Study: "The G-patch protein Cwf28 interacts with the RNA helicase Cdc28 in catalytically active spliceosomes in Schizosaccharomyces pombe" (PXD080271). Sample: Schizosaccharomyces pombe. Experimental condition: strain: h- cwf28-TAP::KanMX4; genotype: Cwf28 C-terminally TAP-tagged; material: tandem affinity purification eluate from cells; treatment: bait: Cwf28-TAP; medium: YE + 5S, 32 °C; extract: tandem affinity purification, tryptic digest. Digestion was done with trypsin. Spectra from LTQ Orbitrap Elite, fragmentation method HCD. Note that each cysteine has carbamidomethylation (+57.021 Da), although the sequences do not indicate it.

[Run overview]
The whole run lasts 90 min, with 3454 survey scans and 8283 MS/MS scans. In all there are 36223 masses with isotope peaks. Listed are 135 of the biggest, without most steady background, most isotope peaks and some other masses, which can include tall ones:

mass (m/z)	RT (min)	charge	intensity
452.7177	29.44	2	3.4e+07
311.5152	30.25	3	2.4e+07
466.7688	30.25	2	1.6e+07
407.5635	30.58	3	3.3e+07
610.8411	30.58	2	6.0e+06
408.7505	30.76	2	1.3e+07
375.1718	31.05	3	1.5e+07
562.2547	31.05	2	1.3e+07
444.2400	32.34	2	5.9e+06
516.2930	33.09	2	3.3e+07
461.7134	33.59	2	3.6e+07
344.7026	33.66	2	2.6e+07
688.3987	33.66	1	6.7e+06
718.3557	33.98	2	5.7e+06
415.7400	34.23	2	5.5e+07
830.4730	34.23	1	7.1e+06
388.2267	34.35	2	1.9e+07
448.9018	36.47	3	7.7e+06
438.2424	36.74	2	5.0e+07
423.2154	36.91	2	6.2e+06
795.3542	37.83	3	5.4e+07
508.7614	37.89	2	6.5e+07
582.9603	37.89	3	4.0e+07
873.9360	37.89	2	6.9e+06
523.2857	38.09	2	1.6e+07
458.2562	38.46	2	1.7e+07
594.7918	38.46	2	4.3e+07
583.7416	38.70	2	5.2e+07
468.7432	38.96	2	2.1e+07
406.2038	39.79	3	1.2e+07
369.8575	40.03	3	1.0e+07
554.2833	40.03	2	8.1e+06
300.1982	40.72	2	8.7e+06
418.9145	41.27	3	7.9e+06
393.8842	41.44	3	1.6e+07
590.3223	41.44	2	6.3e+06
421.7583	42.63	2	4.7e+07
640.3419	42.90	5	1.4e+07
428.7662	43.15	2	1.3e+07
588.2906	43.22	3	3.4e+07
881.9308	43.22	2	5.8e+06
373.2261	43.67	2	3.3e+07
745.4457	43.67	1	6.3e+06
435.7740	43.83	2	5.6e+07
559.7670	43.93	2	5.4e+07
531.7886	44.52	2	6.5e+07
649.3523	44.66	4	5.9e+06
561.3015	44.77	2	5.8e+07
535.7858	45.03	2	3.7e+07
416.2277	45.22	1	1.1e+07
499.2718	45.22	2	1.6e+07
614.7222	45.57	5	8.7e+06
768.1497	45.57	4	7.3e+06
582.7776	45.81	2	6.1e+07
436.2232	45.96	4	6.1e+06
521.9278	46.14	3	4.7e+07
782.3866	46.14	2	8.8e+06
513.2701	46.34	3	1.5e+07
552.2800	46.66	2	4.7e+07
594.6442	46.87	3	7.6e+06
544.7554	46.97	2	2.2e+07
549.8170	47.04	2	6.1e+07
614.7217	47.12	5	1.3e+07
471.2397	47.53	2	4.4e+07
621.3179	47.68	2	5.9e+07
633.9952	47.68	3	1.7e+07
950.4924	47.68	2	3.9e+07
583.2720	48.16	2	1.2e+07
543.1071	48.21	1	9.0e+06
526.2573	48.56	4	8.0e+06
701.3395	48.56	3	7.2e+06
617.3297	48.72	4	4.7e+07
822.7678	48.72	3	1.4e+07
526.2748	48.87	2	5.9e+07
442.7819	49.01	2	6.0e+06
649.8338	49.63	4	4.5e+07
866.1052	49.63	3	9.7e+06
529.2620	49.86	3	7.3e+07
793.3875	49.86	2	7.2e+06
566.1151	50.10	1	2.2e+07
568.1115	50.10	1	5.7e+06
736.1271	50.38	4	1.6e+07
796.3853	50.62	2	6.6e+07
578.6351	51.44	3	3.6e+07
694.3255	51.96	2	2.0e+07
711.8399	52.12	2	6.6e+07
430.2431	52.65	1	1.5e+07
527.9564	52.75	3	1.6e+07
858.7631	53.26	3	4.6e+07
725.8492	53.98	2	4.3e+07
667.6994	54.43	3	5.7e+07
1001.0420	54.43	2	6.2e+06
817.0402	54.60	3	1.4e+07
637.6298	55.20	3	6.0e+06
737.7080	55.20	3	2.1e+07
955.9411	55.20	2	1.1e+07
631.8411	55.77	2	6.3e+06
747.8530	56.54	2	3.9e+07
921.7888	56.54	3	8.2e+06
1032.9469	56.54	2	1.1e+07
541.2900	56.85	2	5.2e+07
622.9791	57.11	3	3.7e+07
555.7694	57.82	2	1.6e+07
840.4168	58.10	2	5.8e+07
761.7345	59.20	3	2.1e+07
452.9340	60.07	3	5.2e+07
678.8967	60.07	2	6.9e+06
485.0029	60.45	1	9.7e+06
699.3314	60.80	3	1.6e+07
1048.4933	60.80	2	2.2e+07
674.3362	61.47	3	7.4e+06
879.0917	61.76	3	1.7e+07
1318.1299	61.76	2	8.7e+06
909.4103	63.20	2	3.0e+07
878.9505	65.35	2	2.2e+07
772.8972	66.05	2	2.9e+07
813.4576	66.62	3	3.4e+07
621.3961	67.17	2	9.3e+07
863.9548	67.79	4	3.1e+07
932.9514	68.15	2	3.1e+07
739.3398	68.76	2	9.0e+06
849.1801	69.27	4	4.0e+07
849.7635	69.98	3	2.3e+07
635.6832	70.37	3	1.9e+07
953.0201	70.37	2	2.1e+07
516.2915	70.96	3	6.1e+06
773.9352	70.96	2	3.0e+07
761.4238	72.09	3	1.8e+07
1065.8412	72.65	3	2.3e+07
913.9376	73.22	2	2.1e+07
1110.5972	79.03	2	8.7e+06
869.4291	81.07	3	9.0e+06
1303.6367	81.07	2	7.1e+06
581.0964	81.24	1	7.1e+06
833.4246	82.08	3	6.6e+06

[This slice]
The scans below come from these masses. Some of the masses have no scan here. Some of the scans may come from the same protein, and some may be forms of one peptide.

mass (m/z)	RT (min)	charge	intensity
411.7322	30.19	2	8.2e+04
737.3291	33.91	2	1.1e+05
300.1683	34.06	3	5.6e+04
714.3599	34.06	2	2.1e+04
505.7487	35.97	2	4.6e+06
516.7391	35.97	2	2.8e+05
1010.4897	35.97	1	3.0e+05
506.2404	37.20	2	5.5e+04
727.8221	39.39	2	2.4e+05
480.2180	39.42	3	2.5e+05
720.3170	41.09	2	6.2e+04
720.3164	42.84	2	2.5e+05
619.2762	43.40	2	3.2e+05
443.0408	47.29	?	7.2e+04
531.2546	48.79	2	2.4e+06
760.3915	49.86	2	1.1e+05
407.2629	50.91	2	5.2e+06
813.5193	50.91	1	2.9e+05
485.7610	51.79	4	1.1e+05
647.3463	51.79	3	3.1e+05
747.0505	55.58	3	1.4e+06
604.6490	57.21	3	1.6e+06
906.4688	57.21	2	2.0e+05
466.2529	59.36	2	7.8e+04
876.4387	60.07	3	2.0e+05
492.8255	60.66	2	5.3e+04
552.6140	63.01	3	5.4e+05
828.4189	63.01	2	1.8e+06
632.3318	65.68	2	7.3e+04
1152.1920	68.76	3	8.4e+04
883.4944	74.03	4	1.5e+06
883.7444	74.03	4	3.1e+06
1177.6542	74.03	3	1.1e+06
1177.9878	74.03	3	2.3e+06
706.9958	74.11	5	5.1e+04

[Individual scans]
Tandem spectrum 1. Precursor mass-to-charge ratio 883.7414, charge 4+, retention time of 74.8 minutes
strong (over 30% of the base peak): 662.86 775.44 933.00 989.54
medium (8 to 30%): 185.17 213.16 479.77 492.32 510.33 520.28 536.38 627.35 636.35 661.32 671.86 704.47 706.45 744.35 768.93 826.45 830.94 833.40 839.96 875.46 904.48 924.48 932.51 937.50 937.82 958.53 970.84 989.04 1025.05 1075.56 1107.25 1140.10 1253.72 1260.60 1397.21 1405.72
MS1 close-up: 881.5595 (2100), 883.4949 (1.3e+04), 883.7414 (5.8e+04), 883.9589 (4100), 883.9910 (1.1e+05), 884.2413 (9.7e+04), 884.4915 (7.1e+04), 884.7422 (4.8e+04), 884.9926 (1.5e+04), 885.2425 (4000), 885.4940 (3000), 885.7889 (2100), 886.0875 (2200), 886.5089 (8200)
Best hit: VIPILSVPVSTFETALGEQ(+0.98)PQAPVVPNVKPFEK
Probability correct: 0.90
Source protein: Elongator complex protein 1 (elp1, O59704)
Assignments: 185.17 (a2), 213.16 (b2), 479.77 (y8^2), 510.33 (internal PILSV), 520.28 (y4), 536.38 (b5), 627.35 (y11^2), 661.32 (internal PVSTFE), 704.47 (b7-18), 775.44 (y14^2), 830.94 (y15-18^2), 839.96 (y15^2), 904.48 (y16^2), 924.48 (y17-17^2), 933.00 (y17^2), 937.50 (y26^3), 958.53 (y8), 989.54 (y18^2), 1025.05 (y19^2), 1075.56 (y20^2), 1107.25 (y31^3), 1140.10 (y21^2), 1253.72 (y11), 1397.21 (y26-17^2), 1405.72 (y26^2)

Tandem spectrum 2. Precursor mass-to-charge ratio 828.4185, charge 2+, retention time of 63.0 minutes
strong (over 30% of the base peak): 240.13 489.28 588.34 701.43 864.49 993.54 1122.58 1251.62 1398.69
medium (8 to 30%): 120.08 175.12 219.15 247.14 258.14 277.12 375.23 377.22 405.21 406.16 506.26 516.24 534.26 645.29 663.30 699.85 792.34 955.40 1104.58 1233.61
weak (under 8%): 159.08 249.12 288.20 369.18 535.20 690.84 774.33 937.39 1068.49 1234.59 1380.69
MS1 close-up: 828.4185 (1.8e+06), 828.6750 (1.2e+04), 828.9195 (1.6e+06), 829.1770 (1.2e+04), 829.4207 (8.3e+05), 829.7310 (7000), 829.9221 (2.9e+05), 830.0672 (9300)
Best hit: GTVFEEEYLVNSLR
Probability correct: 0.99
Source protein: Elongator complex protein 1 (elp1, O59704)
Assignments: 120.08 (immonium F), 159.08 (b2), 175.12 (y1), 219.15 (internal VF-28), 240.13 (b3-18), 247.14 (internal VF), 249.12 (internal FE-28), 258.14 (b3), 277.12 (internal FE), 288.20 (y2), 375.23 (y3), 377.22 (a4), 405.21 (b4), 406.16 (internal FEE), 489.28 (y4), 506.26 (a5), 516.24 (b5-18), 534.26 (b5), 588.34 (y5), 645.29 (b6-18), 663.30 (b6), 690.84 (y11-18^2), 699.85 (y11^2), 701.43 (y6), 774.33 (b7-18), 792.34 (b7), 864.49 (y7), 937.39 (b8-18), 955.40 (b8), 993.54 (y8), 1068.49 (b9), 1122.58 (y9), 1233.61 (y10-18), 1234.59 (y10-17), 1251.62 (y10), 1380.69 (y11-18), 1398.69 (y11)

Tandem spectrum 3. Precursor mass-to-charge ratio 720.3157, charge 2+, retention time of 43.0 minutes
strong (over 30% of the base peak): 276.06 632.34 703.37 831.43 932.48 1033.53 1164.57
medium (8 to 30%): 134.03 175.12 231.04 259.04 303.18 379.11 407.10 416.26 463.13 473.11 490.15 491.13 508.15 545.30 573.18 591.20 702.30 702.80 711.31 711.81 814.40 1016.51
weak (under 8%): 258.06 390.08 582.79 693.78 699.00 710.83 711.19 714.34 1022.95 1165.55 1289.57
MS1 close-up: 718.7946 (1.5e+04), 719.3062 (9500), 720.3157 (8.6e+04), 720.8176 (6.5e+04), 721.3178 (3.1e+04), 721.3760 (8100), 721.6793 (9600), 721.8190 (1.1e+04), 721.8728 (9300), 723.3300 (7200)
Best hit: CN(+0.98)MTTQASELQR
Probability correct: 0.99
Source protein: Elongator complex protein 1 (elp1, O59704)
Assignments: 175.12 (y1), 258.06 (b2-18), 259.04 (b2-17), 276.06 (b2), 303.18 (y2), 379.11 (a3), 390.08 (b3-17), 407.10 (b3), 416.26 (y3), 490.15 (b4-18), 491.13 (b4-17), 508.15 (b4), 545.30 (y4), 582.79 (y10^2), 591.20 (b5-18), 632.34 (y5), 703.37 (y6), 711.31 (p-18^2), 711.81 (p-18^2 iso1), 814.40 (y7-17), 831.43 (y7), 932.48 (y8), 1033.53 (y9), 1164.57 (y10)

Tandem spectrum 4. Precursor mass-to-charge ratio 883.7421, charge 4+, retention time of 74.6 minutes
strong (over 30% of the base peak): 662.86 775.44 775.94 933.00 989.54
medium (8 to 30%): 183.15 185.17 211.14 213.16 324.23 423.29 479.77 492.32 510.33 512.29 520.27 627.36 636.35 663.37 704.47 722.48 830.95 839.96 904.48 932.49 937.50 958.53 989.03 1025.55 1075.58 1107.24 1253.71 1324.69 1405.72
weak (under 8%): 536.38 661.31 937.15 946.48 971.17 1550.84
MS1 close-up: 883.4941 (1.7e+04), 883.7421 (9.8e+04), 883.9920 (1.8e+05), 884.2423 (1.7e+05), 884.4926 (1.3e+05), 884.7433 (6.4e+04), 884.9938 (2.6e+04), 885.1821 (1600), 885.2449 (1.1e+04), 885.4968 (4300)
Best hit: VIPILSVPVSTFETALGEQPQ(+0.98)APVVPNVKPFEK
Probability correct: 0.45
Other candidates: VIPILSVPVSTFETALGEQ(+0.98)PQAPVVPNVKPFEK (0.30); anything else (0.25)
The peaks do not settle the modification site.
Source protein: Elongator complex protein 1 (elp1, O59704), if the peptide is right
Assignments for the leading candidate: 183.15 (internal IP-28), 185.17 (a2), 211.14 (internal IP), 213.16 (b2), 324.23 (internal IPI), 423.29 (b4), 479.77 (y8^2), 520.27 (y4), 536.38 (b5), 627.36 (y11^2), 661.31 (internal PVSTFE), 704.47 (b7-18), 722.48 (b7), 775.94 (y14^2), 830.95 (y15-18^2), 839.96 (y15^2), 904.48 (y16^2), 933.00 (y17^2), 937.50 (y26^3), 958.53 (y8), 989.54 (y18^2), 1075.58 (y20^2), 1107.24 (y31^3), 1253.71 (y11), 1405.72 (y26^2), 1550.84 (y14)

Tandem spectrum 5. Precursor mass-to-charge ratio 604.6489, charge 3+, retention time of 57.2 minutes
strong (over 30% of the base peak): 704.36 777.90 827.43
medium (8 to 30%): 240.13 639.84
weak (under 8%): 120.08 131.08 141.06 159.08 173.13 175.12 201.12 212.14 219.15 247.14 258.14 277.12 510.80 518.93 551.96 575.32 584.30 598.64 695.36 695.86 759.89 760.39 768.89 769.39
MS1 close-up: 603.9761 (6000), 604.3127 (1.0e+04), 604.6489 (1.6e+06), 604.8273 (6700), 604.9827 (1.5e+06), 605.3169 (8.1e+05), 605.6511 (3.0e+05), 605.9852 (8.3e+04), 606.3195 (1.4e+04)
Against scan 2, the neutral mass is about 156.10 Da heavier. The peaks in common include that scan's b2, b3 and y1. Moved by the same mass, divided by the ion's charge: scan 2's y11^2 to 777.90 (y12^2 here).
Best hit: GTVFEEEYLVNSLRR
Probability correct: 0.99
Source protein: Elongator complex protein 1 (elp1, O59704)
Assignments: 120.08 (immonium F), 131.08 (a2), 141.06 (b2-18), 159.08 (b2), 173.13 (internal TV-28), 175.12 (y1), 201.12 (internal TV), 219.15 (internal VF-28), 240.13 (b3-18), 247.14 (internal VF), 258.14 (b3), 277.12 (internal FE), 510.80 (y8^2), 518.93 (y12^3), 551.96 (y13^3), 575.32 (y9^2), 598.64 (p-18^3), 639.84 (y10^2), 695.36 (y11-18^2), 695.86 (y11-18^2 iso1), 704.36 (y11^2), 768.89 (y12-18^2), 769.39 (y12-17^2), 777.90 (y12^2), 827.43 (y13^2)

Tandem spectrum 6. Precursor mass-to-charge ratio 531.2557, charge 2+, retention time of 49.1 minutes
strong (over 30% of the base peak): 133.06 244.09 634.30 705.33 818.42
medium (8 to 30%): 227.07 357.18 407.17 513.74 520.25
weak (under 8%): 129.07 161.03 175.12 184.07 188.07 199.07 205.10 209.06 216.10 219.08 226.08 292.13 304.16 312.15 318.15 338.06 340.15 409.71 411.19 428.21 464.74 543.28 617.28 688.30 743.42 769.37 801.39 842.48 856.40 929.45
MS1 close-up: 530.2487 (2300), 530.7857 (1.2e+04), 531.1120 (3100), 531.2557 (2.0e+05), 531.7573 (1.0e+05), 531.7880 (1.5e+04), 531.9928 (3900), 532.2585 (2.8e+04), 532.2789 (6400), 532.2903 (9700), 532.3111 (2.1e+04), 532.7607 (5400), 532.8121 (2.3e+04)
Best hit: no confident match

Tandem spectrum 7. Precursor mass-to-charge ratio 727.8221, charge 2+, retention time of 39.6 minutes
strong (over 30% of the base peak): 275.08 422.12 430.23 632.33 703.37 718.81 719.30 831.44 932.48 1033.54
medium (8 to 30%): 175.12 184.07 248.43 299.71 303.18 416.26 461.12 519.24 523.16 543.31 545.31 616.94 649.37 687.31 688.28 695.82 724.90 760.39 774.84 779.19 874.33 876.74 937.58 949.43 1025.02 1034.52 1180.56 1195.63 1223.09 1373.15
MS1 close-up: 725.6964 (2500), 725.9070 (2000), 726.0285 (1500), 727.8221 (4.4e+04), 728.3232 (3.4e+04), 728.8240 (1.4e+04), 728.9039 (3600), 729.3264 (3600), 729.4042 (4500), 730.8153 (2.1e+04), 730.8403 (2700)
Relative to scan 3, the neutral mass is about 15.01 Da heavier. Shared peaks include scan 3's y2, y3, y4, y5, y6, y7, y8 and y9. Moved by the same mass: that scan's b3 to 422.12, b4 to 523.16.
Best hit: CNM(+15.99)TTQASELQR
Probability correct: 0.99
Source protein: Elongator complex protein 1 (elp1, O59704)
Assignments: 175.12 (y1), 275.08 (b2), 303.18 (y2), 416.26 (y3), 422.12 (b3), 523.16 (b4), 545.31 (y4), 632.33 (y5), 695.82 (p-64^2), 703.37 (y6), 718.81 (p-18^2), 719.30 (p-17^2), 831.44 (y7), 932.48 (y8), 1033.54 (y9), 1180.56 (y10)

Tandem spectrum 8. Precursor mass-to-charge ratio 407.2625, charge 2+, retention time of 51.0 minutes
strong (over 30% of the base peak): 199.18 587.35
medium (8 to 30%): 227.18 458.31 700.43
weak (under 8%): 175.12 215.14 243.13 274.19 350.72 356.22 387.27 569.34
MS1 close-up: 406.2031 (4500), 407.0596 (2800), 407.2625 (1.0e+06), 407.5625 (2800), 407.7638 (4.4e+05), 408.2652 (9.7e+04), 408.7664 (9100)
Best hit: LLEALVR
Probability correct: 0.99
Source protein: Elongator complex protein 1 (elp1, O59704)
Assignments: 175.12 (y1), 199.18 (a2), 215.14 (internal LE-28), 227.18 (b2), 243.13 (internal LE), 274.19 (y2), 350.72 (y6^2), 356.22 (b3), 387.27 (y3), 458.31 (y4), 569.34 (y5-18), 587.35 (y5), 700.43 (y6)

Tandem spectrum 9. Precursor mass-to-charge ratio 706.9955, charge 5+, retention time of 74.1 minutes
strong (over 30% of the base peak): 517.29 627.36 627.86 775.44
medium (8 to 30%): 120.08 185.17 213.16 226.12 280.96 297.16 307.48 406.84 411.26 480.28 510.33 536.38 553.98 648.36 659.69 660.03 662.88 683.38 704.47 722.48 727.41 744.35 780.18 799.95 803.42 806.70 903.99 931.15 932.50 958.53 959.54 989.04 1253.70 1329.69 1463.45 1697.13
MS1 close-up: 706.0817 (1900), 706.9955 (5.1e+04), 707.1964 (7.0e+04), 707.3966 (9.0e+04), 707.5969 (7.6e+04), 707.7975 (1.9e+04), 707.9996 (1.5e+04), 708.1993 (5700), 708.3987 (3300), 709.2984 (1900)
Relative to scan 1, this peptide measures about 1.00 Da lighter. Recurring here: scan 1's b2, b5, y8, y11, y11^2 and y14^2. Moved by the same mass, divided by the ion's charge: scan 1's y16^2 to 903.99, y17^2 to 932.50, y18^2 to 989.04.
Best hit: VIPILSVPVSTFETALGEQPQAPVVPNVKPFEK
Probability correct: 0.90
Source protein: Elongator complex protein 1 (elp1, O59704)
Assignments: 120.08 (immonium F), 185.17 (a2), 213.16 (b2), 297.16 (internal PQA), 411.26 (internal PILS), 510.33 (internal PILSV), 517.29 (y14^3), 536.38 (b5), 627.36 (y11^2), 627.86 (y11^2 iso1), 648.36 (y5), 659.69 (y18^3), 662.88 (y12^2), 683.38 (y19^3), 704.47 (b7-18), 722.48 (b7), 775.44 (y14^2), 903.99 (y16^2), 932.50 (y17^2), 958.53 (y8), 989.04 (y18^2), 1253.70 (y11)

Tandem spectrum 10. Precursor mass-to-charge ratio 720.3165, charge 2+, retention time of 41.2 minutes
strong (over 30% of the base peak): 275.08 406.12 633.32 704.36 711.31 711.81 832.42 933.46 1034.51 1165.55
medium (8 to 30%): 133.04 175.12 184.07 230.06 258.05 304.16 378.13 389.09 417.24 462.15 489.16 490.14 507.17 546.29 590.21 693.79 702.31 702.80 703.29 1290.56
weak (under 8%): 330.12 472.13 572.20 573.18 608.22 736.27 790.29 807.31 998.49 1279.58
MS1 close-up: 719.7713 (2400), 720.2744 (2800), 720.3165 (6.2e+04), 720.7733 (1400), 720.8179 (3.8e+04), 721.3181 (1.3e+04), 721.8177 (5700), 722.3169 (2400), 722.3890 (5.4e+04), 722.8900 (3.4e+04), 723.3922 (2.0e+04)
Relative to scan 7, this peptide measures about 15.01 Da lighter. The peaks in common include that scan's b2 and y1. Shifted by that mass: that scan's y10 to 1165.55.
Best hit: CNMTTQASELQ(+0.98)R
Probability correct: 0.99
Source protein: Elongator complex protein 1 (elp1, O59704)
Assignments: 133.04 (a1), 175.12 (y1), 258.05 (b2-17), 275.08 (b2), 304.16 (y2), 378.13 (a3), 389.09 (b3-17), 406.12 (b3), 417.24 (y3), 489.16 (b4-18), 490.14 (b4-17), 507.17 (b4), 546.29 (y4), 590.21 (b5-18), 608.22 (b5), 633.32 (y5), 704.36 (y6), 711.31 (p-18^2), 711.81 (p-17^2), 736.27 (b6), 790.29 (b7-17), 807.31 (b7), 832.42 (y7), 933.46 (y8), 1034.51 (y9), 1165.55 (y10), 1279.58 (y11)

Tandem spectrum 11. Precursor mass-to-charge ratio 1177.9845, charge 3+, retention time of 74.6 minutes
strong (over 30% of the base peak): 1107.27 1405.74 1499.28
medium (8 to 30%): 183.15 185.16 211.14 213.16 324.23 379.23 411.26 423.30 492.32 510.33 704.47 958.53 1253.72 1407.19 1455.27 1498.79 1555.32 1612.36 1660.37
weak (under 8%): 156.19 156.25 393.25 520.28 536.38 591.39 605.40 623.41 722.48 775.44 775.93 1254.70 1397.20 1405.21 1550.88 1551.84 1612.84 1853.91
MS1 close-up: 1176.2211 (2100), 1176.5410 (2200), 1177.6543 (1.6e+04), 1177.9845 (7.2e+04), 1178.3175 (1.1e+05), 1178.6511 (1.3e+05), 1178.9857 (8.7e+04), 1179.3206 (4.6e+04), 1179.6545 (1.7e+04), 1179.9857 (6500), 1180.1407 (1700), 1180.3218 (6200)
The same neutral mass as scan 1, at another charge and at about the same time. A modification may sit on another residue here, which would move the fragments between the two sites. Recurring here: scan 1's b2, b5, y4, y8, y11, y26^2 and y31^3.
Best hit: VIPILSVPVSTFETALGEQPQ(+0.98)APVVPNVKPFEK
Probability correct: 0.65
Other candidates: VIPILSVPVSTFETALGEQ(+0.98)PQAPVVPNVKPFEK (0.15); anything else (0.20)
The peaks do not settle the modification site.
Source protein: Elongator complex protein 1 (elp1, O59704), if the peptide is right
Assignments for the leading candidate: 183.15 (internal IP-28), 185.16 (a2), 211.14 (internal IP), 213.16 (b2), 324.23 (internal IPI), 393.25 (internal PVVP), 411.26 (internal PILS), 423.30 (b4), 510.33 (internal PILSV), 520.28 (y4), 536.38 (b5), 605.40 (b6-18), 623.41 (b6), 704.47 (b7-18), 722.48 (b7), 775.93 (y14^2), 958.53 (y8), 1107.27 (y31^3), 1253.72 (y11), 1397.20 (y26-17^2), 1405.74 (y26^2), 1455.27 (y27^2), 1498.79 (y28^2), 1499.28 (y28^2 iso1), 1550.88 (y14), 1555.32 (y29^2), 1660.37 (y31^2)

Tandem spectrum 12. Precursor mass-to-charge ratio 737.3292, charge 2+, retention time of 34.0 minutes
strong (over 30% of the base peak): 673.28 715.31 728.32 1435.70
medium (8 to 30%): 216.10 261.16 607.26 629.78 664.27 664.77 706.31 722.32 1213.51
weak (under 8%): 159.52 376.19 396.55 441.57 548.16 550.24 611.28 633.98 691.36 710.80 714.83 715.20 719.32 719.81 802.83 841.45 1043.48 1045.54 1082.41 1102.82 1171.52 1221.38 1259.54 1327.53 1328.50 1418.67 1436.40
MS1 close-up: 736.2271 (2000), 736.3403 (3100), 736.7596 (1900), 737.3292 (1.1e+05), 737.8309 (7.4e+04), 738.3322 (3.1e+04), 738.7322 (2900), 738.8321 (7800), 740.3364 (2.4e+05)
Best hit: unidentified

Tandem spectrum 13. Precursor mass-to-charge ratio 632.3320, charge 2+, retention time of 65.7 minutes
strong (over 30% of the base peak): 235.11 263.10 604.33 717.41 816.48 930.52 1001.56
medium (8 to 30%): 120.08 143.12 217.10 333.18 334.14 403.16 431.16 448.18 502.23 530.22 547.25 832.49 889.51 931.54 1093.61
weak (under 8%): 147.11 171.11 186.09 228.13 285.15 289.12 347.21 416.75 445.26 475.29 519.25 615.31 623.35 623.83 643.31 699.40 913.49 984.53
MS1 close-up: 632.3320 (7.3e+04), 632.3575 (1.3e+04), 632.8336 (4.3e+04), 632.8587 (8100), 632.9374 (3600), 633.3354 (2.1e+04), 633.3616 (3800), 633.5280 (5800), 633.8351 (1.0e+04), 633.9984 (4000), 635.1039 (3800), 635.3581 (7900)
Best hit: N(+0.98)FANVIGTIGEK
Probability correct: 0.90
Source protein: Elongator complex protein 1 (elp1, O59704)
Assignments: 120.08 (immonium F), 143.12 (internal IG-28), 147.11 (y1), 171.11 (internal IG), 186.09 (internal AN), 235.11 (a2), 263.10 (b2), 285.15 (internal ANV), 333.18 (y3), 334.14 (b3), 431.16 (b4-17), 448.18 (b4), 519.25 (a5), 530.22 (b5-17), 547.25 (b5), 604.33 (y6), 643.31 (b6-17), 699.40 (y7-18), 717.41 (y7), 816.48 (y8), 930.52 (y9), 984.53 (y10-17), 1001.56 (y10)

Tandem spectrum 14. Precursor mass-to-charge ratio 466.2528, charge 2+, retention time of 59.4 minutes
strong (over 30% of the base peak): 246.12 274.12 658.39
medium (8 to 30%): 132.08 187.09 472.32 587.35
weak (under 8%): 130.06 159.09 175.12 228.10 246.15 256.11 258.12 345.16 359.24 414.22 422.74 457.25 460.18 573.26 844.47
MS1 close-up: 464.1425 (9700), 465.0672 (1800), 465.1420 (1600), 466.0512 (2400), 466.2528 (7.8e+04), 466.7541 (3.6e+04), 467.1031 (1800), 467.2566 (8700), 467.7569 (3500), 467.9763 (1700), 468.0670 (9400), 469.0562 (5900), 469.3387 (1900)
Best hit: SWADLIAR
Probability correct: 0.99
Source protein: Putative G3BP-like protein (nxt3, O94260)
Assignments: 159.09 (immonium W), 175.12 (y1), 246.12 (a2), 246.15 (y2), 256.11 (b2-18), 258.12 (internal WA), 274.12 (b2), 345.16 (b3), 359.24 (y3), 414.22 (y7-17^2), 422.74 (y7^2), 457.25 (p-18^2), 460.18 (b4), 472.32 (y4), 587.35 (y5), 658.39 (y6), 844.47 (y7)

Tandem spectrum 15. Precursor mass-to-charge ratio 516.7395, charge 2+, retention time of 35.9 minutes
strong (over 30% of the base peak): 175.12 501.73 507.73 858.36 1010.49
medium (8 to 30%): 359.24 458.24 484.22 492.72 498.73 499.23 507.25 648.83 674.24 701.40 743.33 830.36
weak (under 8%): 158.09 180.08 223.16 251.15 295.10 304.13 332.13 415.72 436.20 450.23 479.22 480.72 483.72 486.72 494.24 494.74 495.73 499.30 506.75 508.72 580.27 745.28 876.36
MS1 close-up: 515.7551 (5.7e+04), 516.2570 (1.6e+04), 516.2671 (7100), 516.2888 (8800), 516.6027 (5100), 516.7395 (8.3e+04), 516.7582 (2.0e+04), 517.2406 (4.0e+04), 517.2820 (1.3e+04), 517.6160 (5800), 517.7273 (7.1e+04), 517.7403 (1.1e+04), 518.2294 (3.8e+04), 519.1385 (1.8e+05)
Best hit: no peptide assigned

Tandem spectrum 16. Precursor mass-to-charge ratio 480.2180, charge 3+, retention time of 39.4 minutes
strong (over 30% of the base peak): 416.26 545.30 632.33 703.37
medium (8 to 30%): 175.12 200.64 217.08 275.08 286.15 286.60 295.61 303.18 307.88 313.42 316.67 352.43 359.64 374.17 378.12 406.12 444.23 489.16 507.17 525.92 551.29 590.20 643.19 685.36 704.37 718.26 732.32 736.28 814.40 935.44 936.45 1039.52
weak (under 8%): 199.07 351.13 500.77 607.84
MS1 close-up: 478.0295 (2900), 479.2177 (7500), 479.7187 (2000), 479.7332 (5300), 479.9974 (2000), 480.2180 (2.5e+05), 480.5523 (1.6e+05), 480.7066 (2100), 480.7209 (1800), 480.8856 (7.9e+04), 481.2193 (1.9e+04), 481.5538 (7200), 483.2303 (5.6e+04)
Against scan 3, this peptide measures about 0.98 Da lighter. Shared peaks include that scan's y1, y2, y3, y4, y5 and y6. Shifted by that mass: that scan's b2 to 275.08, b3 to 406.12, b4 to 507.17.
Best hit: CNMTTQASELQR
Probability correct: 0.99
Source protein: Elongator complex protein 1 (elp1, O59704)
Assignments: 175.12 (y1), 199.07 (internal SE-18), 217.08 (internal SE), 275.08 (b2), 286.15 (y2-17), 303.18 (y2), 316.67 (y5^2), 378.12 (a3), 406.12 (b3), 416.26 (y3), 489.16 (b4-18), 507.17 (b4), 545.30 (y4), 590.20 (b5-18), 632.33 (y5), 685.36 (y6-18), 703.37 (y6), 718.26 (b6-18), 736.28 (b6), 814.40 (y7-17)

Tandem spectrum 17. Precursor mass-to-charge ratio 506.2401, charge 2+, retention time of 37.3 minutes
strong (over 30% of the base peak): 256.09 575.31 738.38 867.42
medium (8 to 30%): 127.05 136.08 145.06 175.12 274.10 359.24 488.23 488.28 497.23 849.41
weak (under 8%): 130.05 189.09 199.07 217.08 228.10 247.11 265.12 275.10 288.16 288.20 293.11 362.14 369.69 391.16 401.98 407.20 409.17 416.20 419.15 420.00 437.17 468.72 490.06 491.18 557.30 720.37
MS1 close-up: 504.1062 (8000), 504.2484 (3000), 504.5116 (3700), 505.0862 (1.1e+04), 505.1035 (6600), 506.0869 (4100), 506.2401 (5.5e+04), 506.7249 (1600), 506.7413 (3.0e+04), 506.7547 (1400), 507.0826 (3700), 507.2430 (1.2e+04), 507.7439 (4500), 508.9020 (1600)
Best hit: GSQ(+0.98)YSEAIR
Probability correct: 0.99
Source protein: Elongator complex protein 1 (elp1, O59704)
Assignments: 127.05 (b2-18), 136.08 (immonium Y), 145.06 (b2), 175.12 (y1), 189.09 (internal SQ(+0.98)-28), 199.07 (internal SQ(+0.98)-18), 217.08 (internal SQ(+0.98)), 256.09 (b3-18), 265.12 (internal Q(+0.98)Y-28), 274.10 (b3), 288.16 (y5^2), 288.20 (y2), 293.11 (internal Q(+0.98)Y), 359.24 (y3), 369.69 (y6^2), 409.17 (a4), 419.15 (b4-18), 437.17 (b4), 468.72 (y8-18^2), 488.28 (y4), 497.23 (p-18^2), 557.30 (y5-18), 575.31 (y5), 720.37 (y6-18), 738.38 (y6), 849.41 (y7-18), 867.42 (y7)

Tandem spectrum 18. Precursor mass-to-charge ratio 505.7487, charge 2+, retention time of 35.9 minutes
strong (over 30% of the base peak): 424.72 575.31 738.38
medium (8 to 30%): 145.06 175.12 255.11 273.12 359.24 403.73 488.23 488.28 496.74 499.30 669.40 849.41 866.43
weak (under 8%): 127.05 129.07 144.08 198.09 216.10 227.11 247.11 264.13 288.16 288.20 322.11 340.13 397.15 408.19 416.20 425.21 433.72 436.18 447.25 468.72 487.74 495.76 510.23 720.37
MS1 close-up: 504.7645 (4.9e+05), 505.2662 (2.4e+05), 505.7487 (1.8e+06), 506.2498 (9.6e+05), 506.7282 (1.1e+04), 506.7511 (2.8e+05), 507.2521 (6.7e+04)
Relative to scan 17, the neutral mass is about 0.98 Da lighter. Recurring here: that scan's b2, y1, y2, y3, y4, y5, y5^2 and y6. Moved by the same mass: that scan's b3 to 273.12, b4 to 436.18, y7 to 866.43.
Best hit: GSQYSEAIR
Probability correct: 0.99
Source protein: Elongator complex protein 1 (elp1, O59704)
Assignments: 127.05 (b2-18), 145.06 (b2), 175.12 (y1), 198.09 (internal SQ-18), 216.10 (internal SQ), 255.11 (b3-18), 273.12 (b3), 288.16 (y5^2), 288.20 (y2), 359.24 (y3), 408.19 (a4), 424.72 (y7-18^2), 425.21 (y7-17^2), 433.72 (y7^2), 436.18 (b4), 468.72 (y8-17^2), 488.28 (y4), 496.74 (p-18^2), 575.31 (y5), 720.37 (y6-18), 738.38 (y6), 849.41 (y7-17), 866.43 (y7)
Probably co-isolated: DSHGIPQVR [z=2] - 340.13 (b3), 397.15 (b4), 499.30 (y4), 510.23 (b5), 669.40 (y6)

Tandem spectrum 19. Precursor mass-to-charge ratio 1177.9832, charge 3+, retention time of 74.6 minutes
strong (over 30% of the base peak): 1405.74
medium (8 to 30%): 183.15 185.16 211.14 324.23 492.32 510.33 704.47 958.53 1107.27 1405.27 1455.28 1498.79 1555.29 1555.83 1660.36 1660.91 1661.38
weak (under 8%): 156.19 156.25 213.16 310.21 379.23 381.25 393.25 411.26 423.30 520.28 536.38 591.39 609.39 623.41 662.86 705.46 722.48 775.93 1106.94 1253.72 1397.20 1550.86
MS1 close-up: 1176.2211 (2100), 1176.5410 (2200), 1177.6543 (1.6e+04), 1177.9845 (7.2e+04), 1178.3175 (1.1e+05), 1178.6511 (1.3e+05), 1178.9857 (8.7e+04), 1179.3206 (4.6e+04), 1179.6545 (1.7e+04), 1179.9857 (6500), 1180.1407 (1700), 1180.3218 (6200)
Same neutral mass as scan 1, in a different charge state and at about the same time. A modification may sit on another residue here, which would move the fragments between the two sites. The peaks in common include that scan's b2, b5, y4, y8, y11, y26^2 and y31^3.
Best hit: VIPILSVPVSTFETALGEQPQ(+0.98)APVVPNVKPFEK
Probability correct: 0.85
Other candidates: anything else (0.15)
Source protein: Elongator complex protein 1 (elp1, O59704)
Assignments: 183.15 (internal IP-28), 185.16 (a2), 211.14 (internal IP), 213.16 (b2), 310.21 (b3), 324.23 (internal IPI), 393.25 (internal PVVP), 411.26 (internal PILS), 423.30 (b4), 510.33 (internal PILSV), 520.28 (y4), 536.38 (b5), 623.41 (b6), 704.47 (b7-18), 722.48 (b7), 775.93 (y14^2), 958.53 (y8), 1107.27 (y31^3), 1253.72 (y11), 1397.20 (y26-17^2), 1405.74 (y26^2), 1455.28 (y27^2), 1498.79 (y28^2), 1550.86 (y14), 1660.36 (y31^2), 1660.91 (y15-18)

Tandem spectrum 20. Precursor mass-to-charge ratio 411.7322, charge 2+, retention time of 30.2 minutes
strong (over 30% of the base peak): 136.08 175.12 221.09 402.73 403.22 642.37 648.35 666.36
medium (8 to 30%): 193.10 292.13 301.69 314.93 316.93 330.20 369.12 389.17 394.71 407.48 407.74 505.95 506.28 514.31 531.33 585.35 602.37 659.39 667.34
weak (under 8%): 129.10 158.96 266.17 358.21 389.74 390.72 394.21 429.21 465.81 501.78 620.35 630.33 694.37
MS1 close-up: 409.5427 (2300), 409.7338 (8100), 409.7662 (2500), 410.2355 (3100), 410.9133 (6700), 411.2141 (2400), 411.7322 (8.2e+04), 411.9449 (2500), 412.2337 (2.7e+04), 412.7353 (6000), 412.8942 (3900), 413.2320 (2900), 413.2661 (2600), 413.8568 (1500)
Best hit: YGASLRR
Probability correct: 0.90
Source protein: Large ribosomal subunit protein eL43A (rpl4301, Q9HGL8) (or a close relative)
Assignments: 136.08 (immonium Y), 175.12 (y1), 193.10 (a2), 221.09 (b2), 266.17 (y4^2), 292.13 (b3), 301.69 (y5^2), 330.20 (y6^2), 402.73 (p-18^2), 403.22 (p-17^2), 514.31 (y4-17), 531.33 (y4), 585.35 (y5-17), 602.37 (y5), 620.35 (a6), 630.33 (b6-18), 642.37 (y6-17), 648.35 (b6), 659.39 (y6)

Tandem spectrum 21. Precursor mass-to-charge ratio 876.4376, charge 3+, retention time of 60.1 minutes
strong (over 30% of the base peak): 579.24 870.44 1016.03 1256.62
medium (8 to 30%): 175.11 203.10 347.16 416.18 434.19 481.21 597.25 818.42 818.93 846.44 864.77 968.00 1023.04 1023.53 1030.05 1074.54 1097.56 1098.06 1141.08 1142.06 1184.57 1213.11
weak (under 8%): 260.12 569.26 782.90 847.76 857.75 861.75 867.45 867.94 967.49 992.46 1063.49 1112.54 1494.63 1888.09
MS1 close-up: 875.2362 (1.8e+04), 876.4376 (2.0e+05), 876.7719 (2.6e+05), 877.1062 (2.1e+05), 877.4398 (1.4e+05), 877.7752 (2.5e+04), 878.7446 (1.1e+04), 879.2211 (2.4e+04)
Best hit: unassigned

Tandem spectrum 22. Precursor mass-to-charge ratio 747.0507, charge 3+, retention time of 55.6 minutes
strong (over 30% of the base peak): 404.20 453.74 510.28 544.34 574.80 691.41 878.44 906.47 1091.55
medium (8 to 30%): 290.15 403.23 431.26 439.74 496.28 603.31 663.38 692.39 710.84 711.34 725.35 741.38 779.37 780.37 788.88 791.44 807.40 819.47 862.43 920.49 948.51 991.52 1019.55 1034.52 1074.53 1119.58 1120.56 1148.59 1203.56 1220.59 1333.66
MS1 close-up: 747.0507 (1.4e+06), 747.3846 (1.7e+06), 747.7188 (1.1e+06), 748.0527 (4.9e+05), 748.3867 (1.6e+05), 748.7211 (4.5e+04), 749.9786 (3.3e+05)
Best hit: not identified

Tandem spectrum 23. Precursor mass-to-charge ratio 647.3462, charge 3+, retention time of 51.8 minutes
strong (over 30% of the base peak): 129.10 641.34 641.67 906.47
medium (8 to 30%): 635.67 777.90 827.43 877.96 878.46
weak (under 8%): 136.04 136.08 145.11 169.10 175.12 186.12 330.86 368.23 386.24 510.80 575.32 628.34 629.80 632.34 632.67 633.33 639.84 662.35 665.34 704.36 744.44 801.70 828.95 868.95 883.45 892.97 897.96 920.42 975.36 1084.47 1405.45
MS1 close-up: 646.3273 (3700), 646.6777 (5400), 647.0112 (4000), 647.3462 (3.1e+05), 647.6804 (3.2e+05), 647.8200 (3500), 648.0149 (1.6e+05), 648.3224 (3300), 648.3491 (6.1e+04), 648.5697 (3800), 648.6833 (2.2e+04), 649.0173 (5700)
Relative to scan 5, this peptide measures about 128.09 Da heavier. Shared peaks include that scan's y1, y8^2, y9^2, y10^2, y11^2, y12^2 and y13^2. Moved by the same mass: that scan's b3 to 386.24 (b4 here).
Best hit: KGTVFEEEYLVNSLRR
Probability correct: 0.99
Source protein: Elongator complex protein 1 (elp1, O59704)
Assignments: 136.08 (immonium Y), 169.10 (b2-17), 175.12 (y1), 186.12 (b2), 368.23 (b4-18), 386.24 (b4), 510.80 (y8^2), 575.32 (y9^2), 628.34 (y5-17), 639.84 (y10^2), 641.34 (p-18^3), 641.67 (p-17^3), 662.35 (b6), 704.36 (y11^2), 744.44 (y6), 777.90 (y12^2), 827.43 (y13^2), 868.95 (y14-18^2), 877.96 (y14^2), 878.46 (y14^2 iso1), 883.45 (b15^2), 897.96 (y15-17^2), 906.47 (y15^2), 920.42 (b8)

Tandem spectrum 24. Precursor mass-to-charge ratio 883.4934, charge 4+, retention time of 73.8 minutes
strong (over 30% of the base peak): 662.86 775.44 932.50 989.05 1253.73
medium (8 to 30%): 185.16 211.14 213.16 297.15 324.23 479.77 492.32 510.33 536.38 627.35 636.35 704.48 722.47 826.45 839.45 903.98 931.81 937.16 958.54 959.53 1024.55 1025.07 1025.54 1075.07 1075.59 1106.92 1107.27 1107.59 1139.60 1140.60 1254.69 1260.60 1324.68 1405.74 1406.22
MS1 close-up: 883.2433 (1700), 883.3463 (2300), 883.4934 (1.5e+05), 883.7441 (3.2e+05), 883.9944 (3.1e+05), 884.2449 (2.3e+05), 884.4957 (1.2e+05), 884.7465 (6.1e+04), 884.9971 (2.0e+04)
The same neutral mass as scan 9, in a different charge state and at about the same time. The peaks in common include scan 9's b5, b7, y8, y11^2, y14^2, y16^2, y17^2 and y18^2.
Best hit: VIPILSVPVSTFETALGEQPQAPVVPNVKPFEK
Probability correct: 0.90
Source protein: Elongator complex protein 1 (elp1, O59704)
Assignments: 185.16 (a2), 211.14 (internal IP), 213.16 (b2), 297.15 (internal PQA), 324.23 (internal IPI), 479.77 (y8^2), 536.38 (b5), 627.35 (y11^2), 704.48 (b7-18), 722.47 (b7), 775.44 (y14^2), 839.45 (y15^2), 903.98 (y16^2), 932.50 (y17^2), 937.16 (y26^3), 958.54 (y8), 989.05 (y18^2), 1024.55 (y19^2), 1075.07 (y20^2), 1106.92 (y31^3), 1139.60 (y21^2), 1253.73 (b12)

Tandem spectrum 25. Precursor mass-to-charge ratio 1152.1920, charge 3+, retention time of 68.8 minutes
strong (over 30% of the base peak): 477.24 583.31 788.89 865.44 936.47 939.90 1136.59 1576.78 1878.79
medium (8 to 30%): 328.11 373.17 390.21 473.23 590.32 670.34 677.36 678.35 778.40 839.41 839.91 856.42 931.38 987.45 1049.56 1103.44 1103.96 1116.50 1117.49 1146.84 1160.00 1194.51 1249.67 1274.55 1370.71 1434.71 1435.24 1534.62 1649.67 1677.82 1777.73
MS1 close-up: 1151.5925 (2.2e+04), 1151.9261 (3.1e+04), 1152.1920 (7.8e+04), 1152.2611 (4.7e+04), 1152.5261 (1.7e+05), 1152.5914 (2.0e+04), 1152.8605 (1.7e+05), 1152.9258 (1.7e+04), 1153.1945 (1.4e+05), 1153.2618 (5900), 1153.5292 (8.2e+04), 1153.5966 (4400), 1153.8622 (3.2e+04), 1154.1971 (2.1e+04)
Best hit: KEDPISWMEGTMEDQTPDDISLASTSLSTNR
Probability correct: 0.99
Source protein: Elongator complex protein 1 (elp1, O59704)
Assignments: 328.11 (internal PDD), 373.17 (b3), 390.21 (y3), 477.24 (y4), 583.31 (b5), 590.32 (y5), 670.34 (b6), 677.36 (y6), 778.40 (y7), 788.89 (y15^2), 839.41 (y16^2), 839.91 (y16^2 iso1), 856.42 (b7), 865.44 (y8), 931.38 (b16-17^2), 936.47 (y9), 939.90 (b16^2), 987.45 (b8), 1049.56 (y10), 1103.44 (b19^2), 1116.50 (b9), 1136.59 (y11), 1160.00 (b20^2), 1194.51 (b21-18^2), 1249.67 (y12), 1274.55 (b11), 1576.78 (y15), 1649.67 (b14), 1677.82 (y16), 1777.73 (b15), 1878.79 (b16)

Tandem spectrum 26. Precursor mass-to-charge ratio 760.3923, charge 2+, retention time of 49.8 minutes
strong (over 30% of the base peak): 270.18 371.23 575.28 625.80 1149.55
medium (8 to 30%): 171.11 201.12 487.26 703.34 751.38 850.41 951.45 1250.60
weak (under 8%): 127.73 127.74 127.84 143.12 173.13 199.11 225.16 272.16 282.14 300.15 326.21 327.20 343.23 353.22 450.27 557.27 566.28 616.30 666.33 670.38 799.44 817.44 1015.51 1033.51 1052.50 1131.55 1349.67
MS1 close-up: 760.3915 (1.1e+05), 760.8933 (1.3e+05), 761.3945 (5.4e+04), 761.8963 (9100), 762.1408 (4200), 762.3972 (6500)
Best hit: GLVTPTTFSEPSQR
Probability correct: 0.99
Source protein: Large ribosomal subunit protein eL27B (rpl2702, O74538)
Assignments: 143.12 (a2), 171.11 (b2), 173.13 (internal VT-28), 199.11 (internal TP), 201.12 (internal VT), 270.18 (b3), 282.14 (internal TPT-18), 300.15 (internal TPT), 343.23 (a4), 353.22 (b4-18), 371.23 (b4), 450.27 (b5-18), 487.26 (y4), 566.28 (y10-18^2), 575.28 (y10^2), 616.30 (y5), 625.80 (y11^2), 666.33 (y12-18^2), 670.38 (b7), 703.34 (y6), 751.38 (p-18^2), 799.44 (b8-18), 817.44 (b8), 850.41 (y7), 951.45 (y8), 1015.51 (b10-18), 1033.51 (b10), 1052.50 (y9), 1149.55 (y10), 1250.60 (y11), 1349.67 (y12)

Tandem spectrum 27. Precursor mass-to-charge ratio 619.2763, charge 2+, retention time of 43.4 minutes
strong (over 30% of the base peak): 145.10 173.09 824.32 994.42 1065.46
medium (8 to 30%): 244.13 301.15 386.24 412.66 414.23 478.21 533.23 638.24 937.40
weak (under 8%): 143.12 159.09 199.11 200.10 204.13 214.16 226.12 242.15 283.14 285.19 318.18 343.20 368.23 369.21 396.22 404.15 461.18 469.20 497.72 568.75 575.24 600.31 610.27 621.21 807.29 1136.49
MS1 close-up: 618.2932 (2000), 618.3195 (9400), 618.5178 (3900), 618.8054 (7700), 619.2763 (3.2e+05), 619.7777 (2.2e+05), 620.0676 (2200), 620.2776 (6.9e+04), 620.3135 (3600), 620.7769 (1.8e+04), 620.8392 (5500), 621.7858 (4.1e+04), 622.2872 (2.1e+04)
Best hit: TAAGIWCCNGK
Probability correct: 0.99
Source protein: Large ribosomal subunit protein eL43A (rpl4301, Q9HGL8)
Assignments: 145.10 (a2), 159.09 (immonium W), 173.09 (b2), 200.10 (internal AAG), 204.13 (y2), 226.12 (b3-18), 242.15 (internal AGI), 244.13 (b3), 283.14 (b4-18), 301.15 (b4), 318.18 (y3), 386.24 (a5), 396.22 (b5-18), 404.15 (y6-17^2), 412.66 (y6^2), 414.23 (b5), 461.18 (y4-17), 469.20 (y7^2), 478.21 (y4), 533.23 (y9^2), 568.75 (y10^2), 600.31 (b6), 610.27 (p-18^2), 621.21 (y5-17), 638.24 (y5), 807.29 (y6-17), 824.32 (y6), 937.40 (y7), 994.42 (y8), 1065.46 (y9), 1136.49 (y10)

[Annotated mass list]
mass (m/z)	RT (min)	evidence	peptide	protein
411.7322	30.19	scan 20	YGASLRR	rpl4301 (or a close relative)
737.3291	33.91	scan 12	unknown	-
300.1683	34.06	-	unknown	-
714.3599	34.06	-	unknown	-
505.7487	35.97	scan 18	GSQYSEAIR	elp1
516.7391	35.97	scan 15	unknown	-
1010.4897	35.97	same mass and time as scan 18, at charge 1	GSQYSEAIR	elp1
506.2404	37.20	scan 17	GSQ(+0.98)YSEAIR	elp1
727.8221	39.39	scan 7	CNM(+15.99)TTQASELQR	elp1
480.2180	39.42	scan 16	CNMTTQASELQR	elp1
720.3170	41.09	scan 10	CNMTTQASELQ(+0.98)R	elp1
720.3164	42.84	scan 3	CN(+0.98)MTTQASELQR	elp1
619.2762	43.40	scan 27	TAAGIWCCNGK	rpl4301
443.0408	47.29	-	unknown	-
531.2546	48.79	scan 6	unknown	-
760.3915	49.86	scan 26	GLVTPTTFSEPSQR	rpl2702
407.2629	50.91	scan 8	LLEALVR	elp1
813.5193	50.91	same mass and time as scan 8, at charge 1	LLEALVR	elp1
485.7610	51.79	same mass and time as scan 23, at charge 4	KGTVFEEEYLVNSLRR	elp1
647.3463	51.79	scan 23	KGTVFEEEYLVNSLRR	elp1
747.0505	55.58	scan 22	unknown	-
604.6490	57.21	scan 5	GTVFEEEYLVNSLRR	elp1
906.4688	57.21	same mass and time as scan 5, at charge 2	GTVFEEEYLVNSLRR	elp1
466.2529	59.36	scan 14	SWADLIAR	nxt3
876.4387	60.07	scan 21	unknown	-
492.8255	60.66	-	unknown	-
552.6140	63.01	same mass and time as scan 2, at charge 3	GTVFEEEYLVNSLR	elp1
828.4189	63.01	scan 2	GTVFEEEYLVNSLR	elp1
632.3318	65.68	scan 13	N(+0.98)FANVIGTIGEK	elp1
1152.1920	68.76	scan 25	KEDPISWMEGTMEDQTPDDISLASTSLSTNR	elp1
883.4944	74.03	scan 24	VIPILSVPVSTFETALGEQPQAPVVPNVKPFEK	elp1
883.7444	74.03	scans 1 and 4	VIPILSVPVSTFETALGEQ(+0.98)PQAPVVPNVKPFEK	elp1
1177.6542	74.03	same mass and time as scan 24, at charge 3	VIPILSVPVSTFETALGEQPQAPVVPNVKPFEK	elp1
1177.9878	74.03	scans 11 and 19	VIPILSVPVSTFETALGEQPQ(+0.98)APVVPNVKPFEK	elp1
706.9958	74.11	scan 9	VIPILSVPVSTFETALGEQPQAPVVPNVKPFEK	elp1

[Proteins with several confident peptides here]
- Scans 1, 2, 3, 5, 7, 8, 9, 10, 13, 16, 17, 18, 19, 23, 24 and 25: 9 peptides of Elongator complex protein 1 (elp1, O59704). These scans cover residues 1030-1038, 1090-1120, 1155-1170 and 1185-1248 of its 1253 residues. Scans 4 and 11 may belong here too.
- Scans 20 and 27: 2 peptides of Large ribosomal subunit protein eL43A (rpl4301, Q9HGL8). These scans cover residues 18-24 and 50-60 of its 94 residues. 1 of the peptides could also come from a close relative.